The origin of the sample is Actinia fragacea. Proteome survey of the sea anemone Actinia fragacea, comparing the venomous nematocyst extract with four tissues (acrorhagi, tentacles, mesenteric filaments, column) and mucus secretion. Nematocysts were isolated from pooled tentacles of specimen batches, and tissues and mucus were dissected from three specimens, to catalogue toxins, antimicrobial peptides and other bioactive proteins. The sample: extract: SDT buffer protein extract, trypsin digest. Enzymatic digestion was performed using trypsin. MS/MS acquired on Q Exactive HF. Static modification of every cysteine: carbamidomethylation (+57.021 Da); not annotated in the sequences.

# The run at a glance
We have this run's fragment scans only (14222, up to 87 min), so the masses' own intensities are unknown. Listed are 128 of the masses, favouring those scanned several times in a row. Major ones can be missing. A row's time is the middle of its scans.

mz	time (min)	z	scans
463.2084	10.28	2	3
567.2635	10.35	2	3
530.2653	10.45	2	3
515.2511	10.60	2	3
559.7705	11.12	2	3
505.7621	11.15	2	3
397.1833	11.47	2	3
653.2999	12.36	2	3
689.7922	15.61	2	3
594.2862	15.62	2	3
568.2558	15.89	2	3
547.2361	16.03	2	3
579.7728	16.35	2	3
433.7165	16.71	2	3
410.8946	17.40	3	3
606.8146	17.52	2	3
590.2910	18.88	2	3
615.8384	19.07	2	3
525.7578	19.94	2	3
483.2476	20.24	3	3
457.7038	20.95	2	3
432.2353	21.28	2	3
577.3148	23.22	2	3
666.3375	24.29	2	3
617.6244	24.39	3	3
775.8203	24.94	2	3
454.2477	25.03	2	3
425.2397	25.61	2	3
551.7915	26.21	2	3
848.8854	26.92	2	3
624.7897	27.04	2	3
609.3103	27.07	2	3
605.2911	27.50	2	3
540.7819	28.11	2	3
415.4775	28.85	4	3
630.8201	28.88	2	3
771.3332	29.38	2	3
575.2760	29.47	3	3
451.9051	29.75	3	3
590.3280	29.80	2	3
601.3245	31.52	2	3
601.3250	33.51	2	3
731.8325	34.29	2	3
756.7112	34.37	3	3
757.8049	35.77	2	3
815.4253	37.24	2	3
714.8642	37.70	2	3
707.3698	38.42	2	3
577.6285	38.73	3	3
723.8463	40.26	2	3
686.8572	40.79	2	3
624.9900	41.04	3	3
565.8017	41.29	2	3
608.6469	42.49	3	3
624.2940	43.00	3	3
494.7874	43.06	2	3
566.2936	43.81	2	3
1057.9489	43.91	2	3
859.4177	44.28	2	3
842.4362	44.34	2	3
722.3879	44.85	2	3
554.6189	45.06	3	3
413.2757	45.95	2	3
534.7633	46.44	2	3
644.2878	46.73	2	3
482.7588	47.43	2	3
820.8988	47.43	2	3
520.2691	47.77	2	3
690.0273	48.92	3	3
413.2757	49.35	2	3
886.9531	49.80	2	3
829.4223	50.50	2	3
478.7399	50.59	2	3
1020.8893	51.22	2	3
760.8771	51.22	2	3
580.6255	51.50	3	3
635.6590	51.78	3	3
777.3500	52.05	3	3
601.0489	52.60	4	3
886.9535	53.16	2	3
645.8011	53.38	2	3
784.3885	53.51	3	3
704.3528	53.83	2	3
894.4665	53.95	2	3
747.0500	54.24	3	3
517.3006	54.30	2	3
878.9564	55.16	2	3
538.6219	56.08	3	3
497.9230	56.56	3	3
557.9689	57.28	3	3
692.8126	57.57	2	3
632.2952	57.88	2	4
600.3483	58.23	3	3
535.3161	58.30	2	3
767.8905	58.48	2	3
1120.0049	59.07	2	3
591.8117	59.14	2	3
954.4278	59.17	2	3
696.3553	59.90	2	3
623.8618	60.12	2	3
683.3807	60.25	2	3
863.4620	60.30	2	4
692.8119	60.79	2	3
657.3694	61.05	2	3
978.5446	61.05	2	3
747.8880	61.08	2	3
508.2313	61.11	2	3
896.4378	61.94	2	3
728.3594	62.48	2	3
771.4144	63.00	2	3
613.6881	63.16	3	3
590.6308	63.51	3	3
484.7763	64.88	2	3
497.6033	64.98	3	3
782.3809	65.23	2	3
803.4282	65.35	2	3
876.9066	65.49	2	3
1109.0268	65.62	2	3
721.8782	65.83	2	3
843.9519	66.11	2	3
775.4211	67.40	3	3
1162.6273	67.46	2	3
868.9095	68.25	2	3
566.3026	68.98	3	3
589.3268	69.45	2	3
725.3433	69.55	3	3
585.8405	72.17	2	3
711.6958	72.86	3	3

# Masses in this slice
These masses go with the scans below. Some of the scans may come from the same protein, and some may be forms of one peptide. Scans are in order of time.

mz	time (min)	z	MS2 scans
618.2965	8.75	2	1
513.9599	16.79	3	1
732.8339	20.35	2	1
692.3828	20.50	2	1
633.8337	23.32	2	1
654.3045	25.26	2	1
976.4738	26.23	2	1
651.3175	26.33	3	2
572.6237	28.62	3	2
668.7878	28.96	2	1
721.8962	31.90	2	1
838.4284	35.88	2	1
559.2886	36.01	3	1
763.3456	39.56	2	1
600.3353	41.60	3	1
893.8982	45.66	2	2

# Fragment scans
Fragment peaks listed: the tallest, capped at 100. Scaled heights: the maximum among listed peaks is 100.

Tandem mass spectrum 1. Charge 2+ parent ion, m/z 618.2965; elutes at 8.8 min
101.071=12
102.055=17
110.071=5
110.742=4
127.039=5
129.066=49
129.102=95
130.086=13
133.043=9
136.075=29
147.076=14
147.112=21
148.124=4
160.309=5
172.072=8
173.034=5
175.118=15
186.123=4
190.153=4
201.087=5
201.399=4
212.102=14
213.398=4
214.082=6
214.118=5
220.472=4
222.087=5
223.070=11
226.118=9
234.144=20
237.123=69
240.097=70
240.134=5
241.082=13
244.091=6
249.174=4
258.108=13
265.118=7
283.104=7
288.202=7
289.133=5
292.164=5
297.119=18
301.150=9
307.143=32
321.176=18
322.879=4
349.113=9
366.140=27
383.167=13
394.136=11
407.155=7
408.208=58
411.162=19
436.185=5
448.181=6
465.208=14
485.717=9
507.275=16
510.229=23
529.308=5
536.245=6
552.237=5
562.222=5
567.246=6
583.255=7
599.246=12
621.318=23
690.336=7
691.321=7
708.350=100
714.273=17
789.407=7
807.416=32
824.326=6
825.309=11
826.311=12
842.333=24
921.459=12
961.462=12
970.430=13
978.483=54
Top hit: EQGNVSNVSSSK, 99%
Source protein: Xin actin-binding repeat-containing protein 2-like isoform X2 (LOC116287130, A0A6P8H2I3, Actinia tenebrosa)
Fragment annotation:
101.071  immonium Q
102.055  a(1)
129.102  y(1)-H2O
130.086  y(1)-NH3
147.112  y(1)
172.072  int(GN)
186.123  int(NV-CO)
214.118  int(NV)
234.144  y(2)
240.097  b(2)-H2O
241.082  b(2)-NH3
258.108  b(2)
297.119  b(3)-H2O
301.150  int(NVS)
321.176  y(3)
408.208  y(4)
411.162  b(4)-H2O
507.275  y(5)
510.229  b(5)-H2O
621.318  y(6)
690.336  y(7)-H2O
691.321  y(7)-NH3
708.350  y(7)
789.407  y(8)-H2O
807.416  y(8)
921.459  y(9)
961.462  y(10)-NH3
978.483  y(10)

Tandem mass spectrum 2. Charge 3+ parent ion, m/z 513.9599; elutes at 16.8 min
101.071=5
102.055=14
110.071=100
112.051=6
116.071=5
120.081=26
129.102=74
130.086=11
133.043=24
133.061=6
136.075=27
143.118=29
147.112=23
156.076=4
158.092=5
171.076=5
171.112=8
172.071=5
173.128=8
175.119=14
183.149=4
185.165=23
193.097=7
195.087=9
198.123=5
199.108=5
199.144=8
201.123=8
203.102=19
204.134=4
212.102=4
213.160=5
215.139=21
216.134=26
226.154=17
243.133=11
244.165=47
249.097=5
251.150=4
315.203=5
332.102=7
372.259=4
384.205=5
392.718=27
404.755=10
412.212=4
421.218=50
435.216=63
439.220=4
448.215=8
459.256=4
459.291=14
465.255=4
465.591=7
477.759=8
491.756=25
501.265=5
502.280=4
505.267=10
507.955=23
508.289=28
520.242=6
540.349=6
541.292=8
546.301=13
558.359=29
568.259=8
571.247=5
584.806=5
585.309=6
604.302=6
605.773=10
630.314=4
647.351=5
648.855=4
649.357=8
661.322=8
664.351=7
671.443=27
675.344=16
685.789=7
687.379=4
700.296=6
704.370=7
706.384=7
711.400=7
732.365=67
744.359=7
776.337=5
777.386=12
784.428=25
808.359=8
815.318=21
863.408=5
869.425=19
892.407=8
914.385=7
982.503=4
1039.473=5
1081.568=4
Top hit: RIFEEGHLVSKPK, 99%
Source protein: Xin actin-binding repeat-containing protein 2-like isoform X2 (LOC116287130, A0A6P8H2I3, Actinia tenebrosa)
Fragment annotation:
102.055  immonium E
110.071  immonium H
120.081  immonium F
129.102  y(1)-H2O
130.086  y(1)-NH3
147.112  y(1)
185.165  int(LV-CO)
195.087  int(GH)
198.123  int(SK-H2O)
213.160  int(LV)
216.134  int(SK)
226.154  y(2)-H2O
244.165  y(2)
251.150  int(HL)
315.203  int(VSK)
372.259  y(3)
404.755  y(7)^2
435.216  b(7)^2
459.291  y(4)
491.756  b(8)^2
507.955  parent-H2O^3
508.289  parent-H2O^3 isotope
540.349  y(5)-H2O
541.292  b(9)^2
546.301  b(4)
558.359  y(5)
584.806  b(10)^2
585.309  b(10)^2 isotope
647.351  a(5)
648.855  b(11)^2
671.443  y(6)
675.344  b(5)
704.370  a(6)
732.365  b(6)
869.425  b(7)
982.503  b(8)
1081.568  b(9)

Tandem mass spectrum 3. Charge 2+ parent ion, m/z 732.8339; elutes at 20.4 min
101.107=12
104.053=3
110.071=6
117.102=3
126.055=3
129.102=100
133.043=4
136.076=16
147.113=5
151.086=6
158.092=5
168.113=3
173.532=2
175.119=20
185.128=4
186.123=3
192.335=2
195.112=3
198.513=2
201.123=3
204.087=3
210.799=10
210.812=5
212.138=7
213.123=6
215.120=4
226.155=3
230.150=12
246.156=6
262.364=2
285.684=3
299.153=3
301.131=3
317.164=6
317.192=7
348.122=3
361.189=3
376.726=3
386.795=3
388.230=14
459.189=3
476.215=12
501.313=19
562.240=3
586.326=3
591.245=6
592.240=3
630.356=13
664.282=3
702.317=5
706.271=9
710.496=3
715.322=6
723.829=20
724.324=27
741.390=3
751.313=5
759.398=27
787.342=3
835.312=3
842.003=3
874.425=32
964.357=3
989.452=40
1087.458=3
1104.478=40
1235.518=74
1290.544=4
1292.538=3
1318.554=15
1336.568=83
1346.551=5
Top hit: KTMDDDEELAAAR, 99%
Source protein: Xin actin-binding repeat-containing protein 2-like isoform X2 (LOC116287130, A0A6P8H2I3, Actinia tenebrosa)
Fragment annotation:
101.107  a(1)
104.053  immonium M
158.092  y(1)-NH3
175.119  y(1)
185.128  int(LA)
212.138  b(2)-H2O
213.123  b(2)-NH3
230.150  b(2)
246.156  y(2)
317.192  y(3)
348.122  int(TMD)
361.189  b(3)
388.230  y(4)
459.189  b(4)-NH3
476.215  b(4)
501.313  y(5)
591.245  b(5)
630.356  y(6)
706.271  b(6)
723.829  parent-H2O^2
724.324  parent-NH3^2
741.390  y(7)-H2O
759.398  y(7)
835.312  b(7)
874.425  y(8)
964.357  b(8)
989.452  y(9)
1087.458  y(10)-NH3
1104.478  y(10)
1235.518  y(11)
1290.544  b(12)
1318.554  y(12)-H2O
1336.568  y(12)

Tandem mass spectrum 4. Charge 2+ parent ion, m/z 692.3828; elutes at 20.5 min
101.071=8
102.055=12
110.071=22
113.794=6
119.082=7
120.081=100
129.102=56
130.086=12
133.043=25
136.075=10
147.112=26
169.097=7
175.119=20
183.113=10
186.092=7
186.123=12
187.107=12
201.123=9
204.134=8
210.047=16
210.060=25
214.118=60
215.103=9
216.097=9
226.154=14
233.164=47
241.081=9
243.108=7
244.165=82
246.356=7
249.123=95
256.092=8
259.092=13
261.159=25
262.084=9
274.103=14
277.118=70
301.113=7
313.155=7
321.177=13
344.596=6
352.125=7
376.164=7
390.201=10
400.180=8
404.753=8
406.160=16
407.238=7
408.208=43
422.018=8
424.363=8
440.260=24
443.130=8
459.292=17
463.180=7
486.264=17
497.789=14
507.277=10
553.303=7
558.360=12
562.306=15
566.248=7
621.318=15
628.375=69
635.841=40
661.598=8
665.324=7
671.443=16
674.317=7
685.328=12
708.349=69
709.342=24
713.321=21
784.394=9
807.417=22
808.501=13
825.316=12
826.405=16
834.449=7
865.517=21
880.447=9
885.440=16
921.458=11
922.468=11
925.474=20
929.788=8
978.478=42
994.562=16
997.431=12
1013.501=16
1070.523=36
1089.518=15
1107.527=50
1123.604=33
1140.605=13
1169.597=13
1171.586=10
Against scan 2, this peptide measures about 156.11 Da lighter. The peaks in common include scan 2's y(1), y(2), y(4), y(5), y(6) and y(7)^2. Shifted by that mass: that scan's b(4) to 390.201 (b(3) here), b(7) to 713.321 (b(6) here), b(8) to 826.405 (b(7) here), b(9) to 925.474 (b(8) here).
Top hit: IFEEGHLVSKPK, 99%
Source protein: Xin actin-binding repeat-containing protein 2-like isoform X2 (LOC116287130, A0A6P8H2I3, Actinia tenebrosa)
Fragment annotation:
102.055  immonium E
110.071  immonium H
120.081  immonium F
129.102  y(1)-H2O
130.086  y(1)-NH3
147.112  y(1)
226.154  y(2)-H2O
233.164  a(2)
244.165  y(2)
261.159  b(2)
390.201  b(3)
404.753  y(7)^2
406.160  int(FEE)
407.238  int(GHLV)
459.292  y(4)
463.180  int(FEEG)
497.789  y(9)^2
553.303  y(10)-H2O^2
558.360  y(5)
562.306  y(10)^2
635.841  y(11)^2
671.443  y(6)
685.328  a(6)
713.321  b(6)
808.501  y(7)
826.405  b(7)
865.517  y(8)
925.474  b(8)
994.562  y(9)
1123.604  y(10)
1140.605  b(10)

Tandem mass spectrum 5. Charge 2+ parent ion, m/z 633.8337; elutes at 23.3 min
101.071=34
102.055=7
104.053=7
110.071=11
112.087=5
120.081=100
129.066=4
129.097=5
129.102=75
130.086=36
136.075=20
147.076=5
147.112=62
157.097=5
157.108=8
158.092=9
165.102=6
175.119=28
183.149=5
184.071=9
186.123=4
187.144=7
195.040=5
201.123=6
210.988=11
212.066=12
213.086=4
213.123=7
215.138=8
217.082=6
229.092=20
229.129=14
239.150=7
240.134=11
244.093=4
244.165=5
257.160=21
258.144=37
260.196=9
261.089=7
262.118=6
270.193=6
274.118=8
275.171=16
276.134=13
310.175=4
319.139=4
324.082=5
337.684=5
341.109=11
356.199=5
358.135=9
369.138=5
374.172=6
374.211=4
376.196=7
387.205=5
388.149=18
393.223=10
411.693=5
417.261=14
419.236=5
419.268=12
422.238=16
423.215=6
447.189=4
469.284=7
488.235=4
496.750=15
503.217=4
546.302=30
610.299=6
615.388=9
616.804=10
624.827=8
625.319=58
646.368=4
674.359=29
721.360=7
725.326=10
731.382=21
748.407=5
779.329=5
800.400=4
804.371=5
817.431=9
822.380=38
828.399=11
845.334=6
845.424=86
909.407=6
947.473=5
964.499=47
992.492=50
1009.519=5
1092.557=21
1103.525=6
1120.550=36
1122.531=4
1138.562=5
Top hit: RLFEQGNFQK, 99%
Source protein: Xin actin-binding repeat-containing protein 2-like isoform X2 (LOC116287130, A0A6P8H2I3, Actinia tenebrosa)
Fragment annotation:
101.071  immonium Q
102.055  immonium E
112.087  immonium R-NH3
120.081  immonium F
129.102  y(1)-H2O
130.086  y(1)-NH3
147.112  y(1)
257.160  y(2)-H2O
258.144  y(2)-NH3
262.118  int(NF)
270.193  b(2)
275.171  y(2)
276.134  int(FQ)
319.139  int(GNF)
337.684  b(5)^2
417.261  b(3)
422.238  y(3)
423.215  b(7)^2
488.235  b(8)-NH3^2
496.750  b(8)^2
546.302  b(4)
624.827  parent-H2O^2
625.319  parent-NH3^2
646.368  a(5)
674.359  b(5)
721.360  y(6)
731.382  b(6)
817.431  a(7)
828.399  b(7)-NH3
845.424  b(7)
964.499  a(8)
992.492  b(8)
1092.557  a(9)
1103.525  b(9)-NH3
1120.550  b(9)

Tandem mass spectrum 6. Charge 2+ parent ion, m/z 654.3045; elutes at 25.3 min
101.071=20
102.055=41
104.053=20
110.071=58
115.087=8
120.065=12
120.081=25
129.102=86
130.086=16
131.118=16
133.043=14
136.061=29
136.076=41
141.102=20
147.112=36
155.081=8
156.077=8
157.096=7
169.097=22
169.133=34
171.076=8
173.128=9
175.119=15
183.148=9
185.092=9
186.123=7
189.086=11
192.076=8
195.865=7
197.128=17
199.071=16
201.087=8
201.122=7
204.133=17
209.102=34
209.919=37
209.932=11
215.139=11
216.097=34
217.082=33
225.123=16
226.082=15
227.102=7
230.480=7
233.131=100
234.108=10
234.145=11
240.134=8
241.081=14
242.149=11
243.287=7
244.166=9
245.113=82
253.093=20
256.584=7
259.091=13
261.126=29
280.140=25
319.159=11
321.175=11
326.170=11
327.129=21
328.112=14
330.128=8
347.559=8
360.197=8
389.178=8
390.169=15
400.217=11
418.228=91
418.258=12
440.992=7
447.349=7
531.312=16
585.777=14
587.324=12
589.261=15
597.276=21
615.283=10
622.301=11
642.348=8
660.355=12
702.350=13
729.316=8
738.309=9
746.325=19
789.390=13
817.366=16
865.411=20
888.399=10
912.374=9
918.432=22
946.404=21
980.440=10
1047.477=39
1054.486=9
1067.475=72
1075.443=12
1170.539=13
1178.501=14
Top hit: M(+15.99)IEEEELPSSK, 99%
Source protein: Xin actin-binding repeat-containing protein 2-like isoform X2 (LOC116287130, A0A6P8H2I3, Actinia tenebrosa)
Fragment annotation:
102.055  immonium E
104.053  immonium M
129.102  y(1)-H2O
130.086  y(1)-NH3
147.112  y(1)
197.128  b(2)-CH4SO
233.131  a(2)
234.145  y(2)
261.126  b(2)
321.175  y(3)
326.170  b(3)-CH4SO
390.169  b(3)
400.217  y(4)-H2O
418.228  y(4)
531.312  y(5)
622.301  parent-CH4SO^2
642.348  y(6)-H2O
660.355  y(6)
789.390  y(7)
918.432  y(8)
1047.477  y(9)

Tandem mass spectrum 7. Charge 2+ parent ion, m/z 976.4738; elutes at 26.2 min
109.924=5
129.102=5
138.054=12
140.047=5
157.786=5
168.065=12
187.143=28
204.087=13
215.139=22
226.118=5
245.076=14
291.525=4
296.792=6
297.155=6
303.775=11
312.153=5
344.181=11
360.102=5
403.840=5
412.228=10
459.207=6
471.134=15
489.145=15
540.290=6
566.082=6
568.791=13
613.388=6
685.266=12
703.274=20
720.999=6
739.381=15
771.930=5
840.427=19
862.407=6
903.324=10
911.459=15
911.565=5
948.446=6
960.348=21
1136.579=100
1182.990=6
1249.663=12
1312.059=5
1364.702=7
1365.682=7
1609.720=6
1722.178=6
Top hit: TIEDEDLPQATGAAQHQK, 99%
Source protein: Xin actin-binding repeat-containing protein 2-like isoform X2 (LOC116287130, A0A6P8H2I3, Actinia tenebrosa)
Fragment annotation:
129.102  y(1)-H2O
187.143  a(2)
215.139  b(2)
226.118  int(PQ)
245.076  int(ED)
297.155  int(PQA)
344.181  b(3)
360.102  int(DED)
412.228  y(3)
459.207  b(4)
489.145  int(EDED)
540.290  y(4)
568.791  y(11)^2
685.266  b(6)-H2O
703.274  b(6)
739.381  y(7)
840.427  y(8)
911.459  y(9)
1136.579  y(11)
1249.663  y(12)
1364.702  y(13)

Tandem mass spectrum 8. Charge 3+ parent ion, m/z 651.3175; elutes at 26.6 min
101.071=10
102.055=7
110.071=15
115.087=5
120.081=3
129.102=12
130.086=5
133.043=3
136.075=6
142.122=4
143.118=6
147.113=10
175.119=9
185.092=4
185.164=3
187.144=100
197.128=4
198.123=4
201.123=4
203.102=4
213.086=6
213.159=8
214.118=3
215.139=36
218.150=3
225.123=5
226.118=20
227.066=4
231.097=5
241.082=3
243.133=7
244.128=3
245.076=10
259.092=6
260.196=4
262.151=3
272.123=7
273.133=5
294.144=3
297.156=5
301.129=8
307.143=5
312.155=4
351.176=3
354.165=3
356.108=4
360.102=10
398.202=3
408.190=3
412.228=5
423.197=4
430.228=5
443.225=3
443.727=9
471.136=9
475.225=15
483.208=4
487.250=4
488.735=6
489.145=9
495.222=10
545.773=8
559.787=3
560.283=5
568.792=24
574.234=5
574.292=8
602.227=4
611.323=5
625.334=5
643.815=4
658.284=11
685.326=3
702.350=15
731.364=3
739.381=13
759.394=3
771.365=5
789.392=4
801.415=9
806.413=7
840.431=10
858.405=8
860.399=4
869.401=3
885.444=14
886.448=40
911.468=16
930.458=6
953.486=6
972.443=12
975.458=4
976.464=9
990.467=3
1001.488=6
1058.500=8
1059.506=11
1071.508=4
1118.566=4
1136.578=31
Same neutral mass as scan 7, in a different charge state and at about the same time. Shared peaks include scan 7's b(2), y(3), y(7), y(8), y(9), y(11) and y(11)^2.
Top hit: TIEDEDLPQATGAAQHQK, 99%
Source protein: Xin actin-binding repeat-containing protein 2-like isoform X2 (LOC116287130, A0A6P8H2I3, Actinia tenebrosa)
Fragment annotation:
101.071  immonium Q
102.055  immonium E
110.071  immonium H
129.102  y(1)-H2O
130.086  y(1)-NH3
147.113  y(1)
187.144  a(2)
197.128  b(2)-H2O
215.139  b(2)
297.156  int(PQA)
360.102  int(DED)
398.202  int(PQAT)
412.228  y(3)
489.145  int(EDED)
559.787  y(11)-H2O^2
560.283  y(11)-NH3^2
568.792  y(11)^2
611.323  y(5)
625.334  y(12)^2
739.381  y(7)
840.431  y(8)
860.399  y(16)-H2O^2
869.401  y(16)^2
911.468  y(9)
976.464  parent^2
1118.566  y(11)-H2O
1136.578  y(11)

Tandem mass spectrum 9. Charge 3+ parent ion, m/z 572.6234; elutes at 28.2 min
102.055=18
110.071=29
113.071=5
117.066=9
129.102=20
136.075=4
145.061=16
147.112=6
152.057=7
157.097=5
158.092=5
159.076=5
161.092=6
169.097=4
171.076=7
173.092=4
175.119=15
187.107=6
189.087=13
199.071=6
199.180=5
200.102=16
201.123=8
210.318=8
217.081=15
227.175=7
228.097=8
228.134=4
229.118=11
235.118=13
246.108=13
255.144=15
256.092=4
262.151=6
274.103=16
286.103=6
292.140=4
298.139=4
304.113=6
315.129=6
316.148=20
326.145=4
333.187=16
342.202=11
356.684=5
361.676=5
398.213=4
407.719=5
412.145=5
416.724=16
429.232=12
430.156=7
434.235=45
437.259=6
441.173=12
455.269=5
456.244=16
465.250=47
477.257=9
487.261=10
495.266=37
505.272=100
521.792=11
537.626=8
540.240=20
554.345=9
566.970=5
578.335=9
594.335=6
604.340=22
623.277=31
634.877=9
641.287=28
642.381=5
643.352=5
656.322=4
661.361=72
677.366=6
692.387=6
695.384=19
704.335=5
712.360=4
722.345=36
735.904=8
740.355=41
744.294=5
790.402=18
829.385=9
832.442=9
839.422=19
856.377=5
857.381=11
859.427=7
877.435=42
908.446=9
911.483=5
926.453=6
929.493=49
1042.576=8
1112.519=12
Top hit: none found

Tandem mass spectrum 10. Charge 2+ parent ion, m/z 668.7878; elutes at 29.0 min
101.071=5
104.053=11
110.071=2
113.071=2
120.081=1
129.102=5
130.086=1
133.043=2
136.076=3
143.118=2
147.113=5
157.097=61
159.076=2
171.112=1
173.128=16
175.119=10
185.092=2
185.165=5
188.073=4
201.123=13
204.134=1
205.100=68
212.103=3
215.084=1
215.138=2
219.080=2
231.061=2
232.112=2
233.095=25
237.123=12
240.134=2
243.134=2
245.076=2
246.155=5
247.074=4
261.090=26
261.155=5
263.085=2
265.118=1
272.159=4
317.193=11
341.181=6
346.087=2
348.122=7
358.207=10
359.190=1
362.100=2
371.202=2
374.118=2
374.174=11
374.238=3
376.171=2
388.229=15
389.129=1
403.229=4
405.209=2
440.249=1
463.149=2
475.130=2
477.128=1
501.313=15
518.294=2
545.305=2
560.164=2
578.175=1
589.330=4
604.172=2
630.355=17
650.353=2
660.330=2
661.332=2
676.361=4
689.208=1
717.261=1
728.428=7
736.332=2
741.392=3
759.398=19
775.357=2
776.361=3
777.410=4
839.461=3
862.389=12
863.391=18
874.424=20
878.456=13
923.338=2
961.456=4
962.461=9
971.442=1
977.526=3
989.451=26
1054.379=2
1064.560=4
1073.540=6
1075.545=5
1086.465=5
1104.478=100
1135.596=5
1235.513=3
Relative to scan 3, the neutral mass is about 128.09 Da lighter. The peaks in common include scan 3's y(4), y(5), y(6), y(7), y(8), y(9), y(10) and y(11). Shifted by that mass: scan 3's b(3) to 233.095 (b(2) here), b(4) to 348.122 (b(3) here), b(5) to 463.149 (b(4) here), b(6) to 578.175 (b(5) here).
Top hit: TMDDDEELAAAR, 99%
Source protein: Xin actin-binding repeat-containing protein 2-like isoform X2 (LOC116287130, A0A6P8H2I3, Actinia tenebrosa)
Fragment annotation:
104.053  immonium M
175.119  y(1)
205.100  a(2)
215.084  b(2)-H2O
215.138  int(EL-CO)
219.080  int(MD-CO)
231.061  int(DD)
233.095  b(2)
243.134  int(EL)
245.076  int(DE)
246.155  y(2)
247.074  int(MD)
317.193  y(3)
346.087  int(DDD)
348.122  b(3)
362.100  int(MDD)
371.202  y(4)-NH3
374.118  int(DEE)
388.229  y(4)
463.149  b(4)
475.130  int(DDDE)
477.128  int(MDDD)
501.313  y(5)
560.164  b(5)-H2O
578.175  b(5)
630.355  y(6)
689.208  b(6)-H2O
741.392  y(7)-H2O
759.398  y(7)
874.424  y(8)
971.442  y(9)-H2O
989.451  y(9)
1086.465  y(10)-H2O
1104.478  y(10)
1235.513  y(11)

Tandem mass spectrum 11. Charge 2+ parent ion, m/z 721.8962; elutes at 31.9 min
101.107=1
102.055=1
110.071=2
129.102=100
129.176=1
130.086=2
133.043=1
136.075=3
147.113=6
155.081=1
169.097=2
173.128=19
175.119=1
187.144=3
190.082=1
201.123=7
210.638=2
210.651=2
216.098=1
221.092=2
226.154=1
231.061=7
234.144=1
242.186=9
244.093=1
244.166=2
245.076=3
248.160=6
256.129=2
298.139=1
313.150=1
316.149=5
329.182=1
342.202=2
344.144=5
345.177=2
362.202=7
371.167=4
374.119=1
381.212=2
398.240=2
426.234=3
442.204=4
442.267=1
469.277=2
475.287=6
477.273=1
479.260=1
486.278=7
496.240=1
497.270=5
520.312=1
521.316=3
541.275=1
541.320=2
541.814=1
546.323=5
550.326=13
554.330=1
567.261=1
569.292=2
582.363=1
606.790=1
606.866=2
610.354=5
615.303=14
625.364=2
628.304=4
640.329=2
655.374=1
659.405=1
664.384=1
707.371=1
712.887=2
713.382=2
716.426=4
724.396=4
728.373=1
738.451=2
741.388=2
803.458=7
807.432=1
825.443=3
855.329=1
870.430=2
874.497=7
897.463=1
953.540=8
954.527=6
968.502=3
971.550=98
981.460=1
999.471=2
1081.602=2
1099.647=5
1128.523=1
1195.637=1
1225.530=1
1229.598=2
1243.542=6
Top hit: DDIKPASGLALNTK, 99%
Source protein: Xin actin-binding repeat-containing protein 2-like isoform X2 (LOC116287130, A0A6P8H2I3, Actinia tenebrosa)
Fragment annotation:
101.107  immonium K
129.102  y(1)-H2O
130.086  y(1)-NH3
147.113  y(1)
169.097  int(PA)
216.098  int(NT)
226.154  int(KP)
231.061  b(2)
242.186  int(IK)
248.160  y(2)
256.129  int(PAS)
313.150  int(PASG)
316.149  a(3)
329.182  int(LNT)
344.144  b(3)
345.177  y(3)-NH3
362.202  y(3)
426.234  int(PASGL)
475.287  y(4)
477.273  y(10)-H2O^2
486.278  y(10)^2
497.270  int(PASGLA)
541.320  y(11)-H2O^2
541.814  y(11)-NH3^2
546.323  y(5)
550.326  y(11)^2
569.292  b(5)
606.866  y(12)^2
640.329  b(6)
655.374  y(13)-H2O^2
659.405  y(6)
664.384  y(13)^2
712.887  parent-H2O^2
713.382  parent-NH3^2
716.426  y(7)
803.458  y(8)
874.497  y(9)
897.463  b(9)
953.540  y(10)-H2O
954.527  y(10)-NH3
968.502  b(10)
971.550  y(10)
1099.647  y(11)
1195.637  b(12)

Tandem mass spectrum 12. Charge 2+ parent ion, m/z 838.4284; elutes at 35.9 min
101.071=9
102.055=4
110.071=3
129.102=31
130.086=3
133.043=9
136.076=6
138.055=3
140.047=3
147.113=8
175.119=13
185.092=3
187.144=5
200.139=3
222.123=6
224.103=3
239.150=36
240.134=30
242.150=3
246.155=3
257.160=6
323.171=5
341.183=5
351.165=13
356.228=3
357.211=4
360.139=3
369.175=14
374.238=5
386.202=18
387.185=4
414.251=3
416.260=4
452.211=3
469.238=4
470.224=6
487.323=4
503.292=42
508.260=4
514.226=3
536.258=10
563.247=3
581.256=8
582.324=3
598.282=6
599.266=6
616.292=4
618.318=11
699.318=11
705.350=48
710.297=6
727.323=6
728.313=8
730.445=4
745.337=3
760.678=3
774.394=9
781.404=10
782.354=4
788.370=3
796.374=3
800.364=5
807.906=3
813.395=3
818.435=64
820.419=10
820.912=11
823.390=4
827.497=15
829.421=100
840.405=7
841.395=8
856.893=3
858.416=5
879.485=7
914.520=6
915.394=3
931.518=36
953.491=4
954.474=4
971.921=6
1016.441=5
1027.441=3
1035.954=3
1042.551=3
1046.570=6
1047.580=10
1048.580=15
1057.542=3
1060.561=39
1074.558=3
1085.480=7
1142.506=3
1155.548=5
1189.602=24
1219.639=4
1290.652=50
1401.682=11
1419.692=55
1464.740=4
Top hit: QKETEEILSDSGLAR, 99%
Source protein: Xin actin-binding repeat-containing protein 2-like isoform X2 (LOC116287130, A0A6P8H2I3, Actinia tenebrosa)
Fragment annotation:
101.071  a(1)
102.055  immonium E
175.119  y(1)
239.150  b(2)-H2O
240.134  b(2)-NH3
242.150  int(GLA)
246.155  y(2)
257.160  b(2)
360.139  int(ETE)
369.175  b(3)-NH3
386.202  b(3)
416.260  y(4)
469.238  b(4)-H2O
470.224  b(4)-NH3
503.292  y(5)
598.282  b(5)-H2O
599.266  b(5)-NH3
616.292  b(5)
618.318  y(6)
705.350  y(7)
727.323  b(6)-H2O
728.313  b(6)-NH3
745.337  b(6)
774.394  y(14)^2
818.435  y(8)
829.421  parent-H2O^2
840.405  b(7)-H2O
841.395  b(7)-NH3
858.416  b(7)
931.518  y(9)
953.491  b(8)-H2O
954.474  b(8)-NH3
1042.551  y(10)-H2O
1060.561  y(10)
1155.548  b(10)-H2O
1189.602  y(11)
1290.652  y(12)
1401.682  y(13)-H2O
1419.692  y(13)

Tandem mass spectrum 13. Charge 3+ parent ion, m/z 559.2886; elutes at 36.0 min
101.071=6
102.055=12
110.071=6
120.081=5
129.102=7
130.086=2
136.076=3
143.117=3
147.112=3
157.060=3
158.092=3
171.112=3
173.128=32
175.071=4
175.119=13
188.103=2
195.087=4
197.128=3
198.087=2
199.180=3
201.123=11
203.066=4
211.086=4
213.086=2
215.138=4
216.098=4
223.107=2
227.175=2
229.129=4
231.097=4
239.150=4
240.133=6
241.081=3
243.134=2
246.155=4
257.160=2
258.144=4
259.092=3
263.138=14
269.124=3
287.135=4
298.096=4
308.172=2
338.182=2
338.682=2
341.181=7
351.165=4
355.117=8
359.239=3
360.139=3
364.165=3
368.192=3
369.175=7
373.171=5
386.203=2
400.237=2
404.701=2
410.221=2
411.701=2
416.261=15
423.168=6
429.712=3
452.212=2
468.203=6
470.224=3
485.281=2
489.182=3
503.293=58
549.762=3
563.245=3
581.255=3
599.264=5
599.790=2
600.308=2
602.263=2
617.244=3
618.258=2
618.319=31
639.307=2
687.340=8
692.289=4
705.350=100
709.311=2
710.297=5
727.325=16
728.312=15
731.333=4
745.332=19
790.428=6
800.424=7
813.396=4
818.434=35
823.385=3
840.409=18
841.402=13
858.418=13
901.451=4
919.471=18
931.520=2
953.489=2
Same neutral mass as scan 12, in a different charge state and at about the same time. Shared peaks include scan 12's y(1), y(2), y(4), y(5), y(6), y(7), y(8) and y(9).
Top hit: QKETEEILSDSGLAR, 99%
Source protein: Xin actin-binding repeat-containing protein 2-like isoform X2 (LOC116287130, A0A6P8H2I3, Actinia tenebrosa)
Fragment annotation:
101.071  a(1)
102.055  immonium E
120.081  b(2)-H2O^2
143.117  int(GL-CO)
158.092  y(1)-NH3
171.112  int(GL)
173.128  int(LS-CO)
175.071  int(SD-CO)
175.119  y(1)
199.180  int(IL-CO)
201.123  int(LS)
203.066  int(SD)
213.086  int(ET-H2O)
215.138  int(EI-CO)
227.175  int(IL)
229.129  y(2)-NH3
231.097  int(ET)
239.150  b(2)-H2O
240.133  b(2)-NH3
241.081  int(EE-H2O)
243.134  int(EI)
246.155  y(2)
257.160  b(2)
258.144  int(KE)
259.092  int(EE)
359.239  y(3)
360.139  int(ETE)
364.165  b(6)-H2O^2
368.192  b(3)-H2O
369.175  b(3)-NH3
373.171  b(6)^2
386.203  b(3)
416.261  y(4)
429.712  b(7)^2
470.224  b(4)-NH3
485.281  y(5)-H2O
489.182  int(ETEE)
503.293  y(5)
599.264  b(5)-NH3
600.308  y(6)-H2O
618.319  y(6)
687.340  y(7)-H2O
705.350  y(7)
727.325  b(6)-H2O
728.312  b(6)-NH3
745.332  b(6)
800.424  y(8)-H2O
818.434  y(8)
840.409  b(7)-H2O
858.418  b(7)
931.520  y(9)
953.489  b(8)-H2O

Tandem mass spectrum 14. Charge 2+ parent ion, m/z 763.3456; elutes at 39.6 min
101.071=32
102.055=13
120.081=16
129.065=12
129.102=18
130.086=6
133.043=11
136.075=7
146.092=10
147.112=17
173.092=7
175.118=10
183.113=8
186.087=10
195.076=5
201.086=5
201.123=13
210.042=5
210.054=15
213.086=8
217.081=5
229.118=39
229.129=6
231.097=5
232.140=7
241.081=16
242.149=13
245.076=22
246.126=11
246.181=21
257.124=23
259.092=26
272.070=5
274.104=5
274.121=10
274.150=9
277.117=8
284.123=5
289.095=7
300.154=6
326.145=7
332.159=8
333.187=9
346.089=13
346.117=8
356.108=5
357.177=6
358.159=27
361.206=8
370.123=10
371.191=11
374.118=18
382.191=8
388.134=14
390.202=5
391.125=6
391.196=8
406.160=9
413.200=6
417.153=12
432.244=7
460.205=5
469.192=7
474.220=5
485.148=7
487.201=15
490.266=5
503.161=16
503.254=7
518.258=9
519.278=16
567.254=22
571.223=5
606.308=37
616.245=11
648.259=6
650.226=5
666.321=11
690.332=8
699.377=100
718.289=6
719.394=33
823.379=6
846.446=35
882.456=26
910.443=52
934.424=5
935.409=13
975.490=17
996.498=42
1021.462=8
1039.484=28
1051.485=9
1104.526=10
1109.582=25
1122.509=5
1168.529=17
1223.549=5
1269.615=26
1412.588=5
Top hit: LDEEEFPVSM(+15.99)TGR, 99%
Source protein: Xin actin-binding repeat-containing protein 2-like isoform X2 (LOC116287130, A0A6P8H2I3, Actinia tenebrosa)
Fragment annotation:
102.055  immonium E
120.081  immonium F
175.118  y(1)
201.123  a(2)
229.118  b(2)
232.140  y(2)
333.187  y(3)
356.108  int(DEE-H2O)
358.159  b(3)
370.123  int(EEE-H2O)
374.118  int(DEE)
382.191  y(7)^2
388.134  int(EEE)
406.160  int(EEF)
469.192  b(4)-H2O
487.201  b(4)
503.161  int(DEEE)
503.254  y(5)-CH4SO
567.254  y(5)
616.245  b(5)
666.321  y(6)
699.377  y(7)-CH4SO
846.446  y(8)-CH4SO
910.443  y(8)
975.490  y(9)-CH4SO
1039.484  y(9)
1104.526  y(10)-CH4SO
1168.529  y(10)
1412.588  y(12)

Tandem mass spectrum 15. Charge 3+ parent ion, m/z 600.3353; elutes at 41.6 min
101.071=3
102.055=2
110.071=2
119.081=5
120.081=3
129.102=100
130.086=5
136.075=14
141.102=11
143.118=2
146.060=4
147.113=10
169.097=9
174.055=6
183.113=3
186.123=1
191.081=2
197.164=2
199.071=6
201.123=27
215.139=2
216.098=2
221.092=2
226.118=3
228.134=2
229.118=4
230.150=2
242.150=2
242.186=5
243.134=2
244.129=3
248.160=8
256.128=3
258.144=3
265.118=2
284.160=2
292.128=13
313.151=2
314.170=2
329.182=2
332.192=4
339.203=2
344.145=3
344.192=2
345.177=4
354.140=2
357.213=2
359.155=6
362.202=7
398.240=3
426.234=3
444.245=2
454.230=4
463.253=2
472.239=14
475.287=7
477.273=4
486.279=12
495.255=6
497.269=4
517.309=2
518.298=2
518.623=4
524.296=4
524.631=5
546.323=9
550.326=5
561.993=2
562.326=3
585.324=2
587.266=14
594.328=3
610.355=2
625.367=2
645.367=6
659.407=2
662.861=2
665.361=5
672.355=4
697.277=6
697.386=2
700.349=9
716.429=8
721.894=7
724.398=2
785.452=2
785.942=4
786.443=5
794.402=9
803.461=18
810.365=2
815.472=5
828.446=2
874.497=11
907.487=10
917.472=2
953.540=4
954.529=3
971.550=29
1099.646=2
Against scan 11, this peptide measures about 356.21 Da heavier. The peaks in common include that scan's y(6), y(7), y(8), y(9), y(10), y(10)^2, y(11) and y(11)^2. Shifted by that mass: scan 11's b(2) to 587.266 (b(5) here), b(3) to 700.349 (b(6) here).
Top hit: DLKDDIKPASGLALNTK, 99%
Source protein: Xin actin-binding repeat-containing protein 2-like isoform X2 (LOC116287130, A0A6P8H2I3, Actinia tenebrosa)
Fragment annotation:
129.102  y(1)-H2O
130.086  y(1)-NH3
141.102  int(PA-CO)
147.113  y(1)
169.097  int(PA)
201.123  a(2)
216.098  int(NT)
228.134  int(LN)
229.118  b(2)
230.150  y(2)-H2O
242.150  int(GLA)
242.186  int(LK)
244.129  int(KD)
248.160  y(2)
256.128  int(PAS)
258.144  int(SGL)
313.151  int(PASG)
329.182  int(LNT)
339.203  b(3)-H2O
344.145  int(DDI)
344.192  y(3)-H2O
345.177  y(3)-NH3
357.213  b(3)
359.155  int(KDD)
362.202  y(3)
426.234  int(PASGL)
444.245  a(4)
454.230  b(4)-H2O
463.253  b(8)^2
472.239  b(4)
475.287  y(4)
477.273  y(10)-H2O^2
486.279  y(10)^2
497.269  int(PASGLA)
524.296  y(15)^3
524.631  y(15)^3 isotope
546.323  y(5)
550.326  y(11)^2
561.993  y(16)^3
562.326  y(16)^3 isotope
587.266  b(5)
594.328  parent-H2O^3
659.407  y(6)
662.861  b(13)^2
672.355  a(6)
700.349  b(6)
716.429  y(7)
721.894  y(14)^2
785.452  y(8)-H2O
785.942  y(15)^2
786.443  y(15)^2 isotope
803.461  y(8)
828.446  b(7)
874.497  y(9)
907.487  b(8)-H2O
953.540  y(10)-H2O
954.529  y(10)-NH3
971.550  y(10)
1099.646  y(11)

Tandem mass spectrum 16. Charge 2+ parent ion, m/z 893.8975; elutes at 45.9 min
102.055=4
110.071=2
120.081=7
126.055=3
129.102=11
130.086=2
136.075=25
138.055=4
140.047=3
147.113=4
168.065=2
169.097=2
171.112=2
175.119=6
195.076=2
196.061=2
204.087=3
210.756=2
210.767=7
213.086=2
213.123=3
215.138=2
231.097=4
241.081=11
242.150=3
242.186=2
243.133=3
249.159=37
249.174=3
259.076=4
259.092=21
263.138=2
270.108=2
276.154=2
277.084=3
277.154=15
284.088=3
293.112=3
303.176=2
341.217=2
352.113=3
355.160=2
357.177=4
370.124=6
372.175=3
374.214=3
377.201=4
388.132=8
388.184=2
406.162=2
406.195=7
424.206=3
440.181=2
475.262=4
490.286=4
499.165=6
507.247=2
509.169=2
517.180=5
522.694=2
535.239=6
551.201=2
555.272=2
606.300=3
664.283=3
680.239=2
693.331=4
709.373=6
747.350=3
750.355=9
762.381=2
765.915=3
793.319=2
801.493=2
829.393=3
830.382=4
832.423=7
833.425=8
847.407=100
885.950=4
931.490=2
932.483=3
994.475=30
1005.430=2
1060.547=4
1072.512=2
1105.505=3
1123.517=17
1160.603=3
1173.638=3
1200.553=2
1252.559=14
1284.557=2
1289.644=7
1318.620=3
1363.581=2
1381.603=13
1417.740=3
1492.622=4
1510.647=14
Top hit: YIEEEEFPGSMTAQR, 99%
Source protein: Xin actin-binding repeat-containing protein 2-like isoform X2 (LOC116287130, A0A6P8H2I3, Actinia tenebrosa)
Fragment annotation:
102.055  immonium E
120.081  immonium F
136.075  immonium Y
175.119  y(1)
215.138  int(IE-CO)
231.097  int(EE-CO)
241.081  int(EE-H2O)
243.133  int(IE)
249.159  a(2)
259.092  int(EE)
277.154  b(2)
303.176  y(2)
370.124  int(EEE-H2O)
372.175  int(IEE)
374.214  y(3)
388.132  int(EEE)
388.184  b(3)-H2O
406.162  int(EEF)
406.195  b(3)
424.206  y(8)^2
475.262  y(4)
507.247  a(4)
517.180  int(EEEE)
535.239  b(4)
606.300  y(5)
664.283  b(5)
693.331  y(6)
750.355  y(7)
793.319  b(6)
829.393  y(8)-H2O
830.382  y(8)-NH3
847.407  y(8)
994.475  y(9)
1105.505  y(10)-H2O
1123.517  y(10)
1252.559  y(11)
1363.581  y(12)-H2O
1381.603  y(12)
1492.622  y(13)-H2O
1510.647  y(13)

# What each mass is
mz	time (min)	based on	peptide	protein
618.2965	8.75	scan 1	EQGNVSNVSSSK	Xin actin-binding repeat-containing protein 2-like isoform X2 (A0A6P8H2I3)
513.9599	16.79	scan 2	RIFEEGHLVSKPK	Xin actin-binding repeat-containing protein 2-like isoform X2 (A0A6P8H2I3)
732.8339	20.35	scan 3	KTMDDDEELAAAR	Xin actin-binding repeat-containing protein 2-like isoform X2 (A0A6P8H2I3)
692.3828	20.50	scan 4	IFEEGHLVSKPK	Xin actin-binding repeat-containing protein 2-like isoform X2 (A0A6P8H2I3)
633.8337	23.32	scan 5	RLFEQGNFQK	Xin actin-binding repeat-containing protein 2-like isoform X2 (A0A6P8H2I3)
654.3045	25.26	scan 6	M(+15.99)IEEEELPSSK	Xin actin-binding repeat-containing protein 2-like isoform X2 (A0A6P8H2I3)
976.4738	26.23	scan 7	TIEDEDLPQATGAAQHQK	Xin actin-binding repeat-containing protein 2-like isoform X2 (A0A6P8H2I3)
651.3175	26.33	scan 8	TIEDEDLPQATGAAQHQK	Xin actin-binding repeat-containing protein 2-like isoform X2 (A0A6P8H2I3)
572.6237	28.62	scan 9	unknown	-
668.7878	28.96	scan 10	TMDDDEELAAAR	Xin actin-binding repeat-containing protein 2-like isoform X2 (A0A6P8H2I3)
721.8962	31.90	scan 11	DDIKPASGLALNTK	Xin actin-binding repeat-containing protein 2-like isoform X2 (A0A6P8H2I3)
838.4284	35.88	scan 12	QKETEEILSDSGLAR	Xin actin-binding repeat-containing protein 2-like isoform X2 (A0A6P8H2I3)
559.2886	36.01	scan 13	QKETEEILSDSGLAR	Xin actin-binding repeat-containing protein 2-like isoform X2 (A0A6P8H2I3)
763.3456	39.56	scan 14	LDEEEFPVSM(+15.99)TGR	Xin actin-binding repeat-containing protein 2-like isoform X2 (A0A6P8H2I3)
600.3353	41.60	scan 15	DLKDDIKPASGLALNTK	Xin actin-binding repeat-containing protein 2-like isoform X2 (A0A6P8H2I3)
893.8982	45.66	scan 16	YIEEEEFPGSMTAQR	Xin actin-binding repeat-containing protein 2-like isoform X2 (A0A6P8H2I3)

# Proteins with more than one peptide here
- Scans 1, 2, 3, 4, 5, 6, 7, 8, 10, 11, 12, 13, 14, 15 and 16: 13 peptides of Xin actin-binding repeat-containing protein 2-like isoform X2 (LOC116287130, A0A6P8H2I3, Actinia tenebrosa). These scans cover residues 173-189, 193-204, 280-294, 473-483, 505-522, 633-645, 653-665, 667-681, 720-729 and 769-781 of its 838 residues.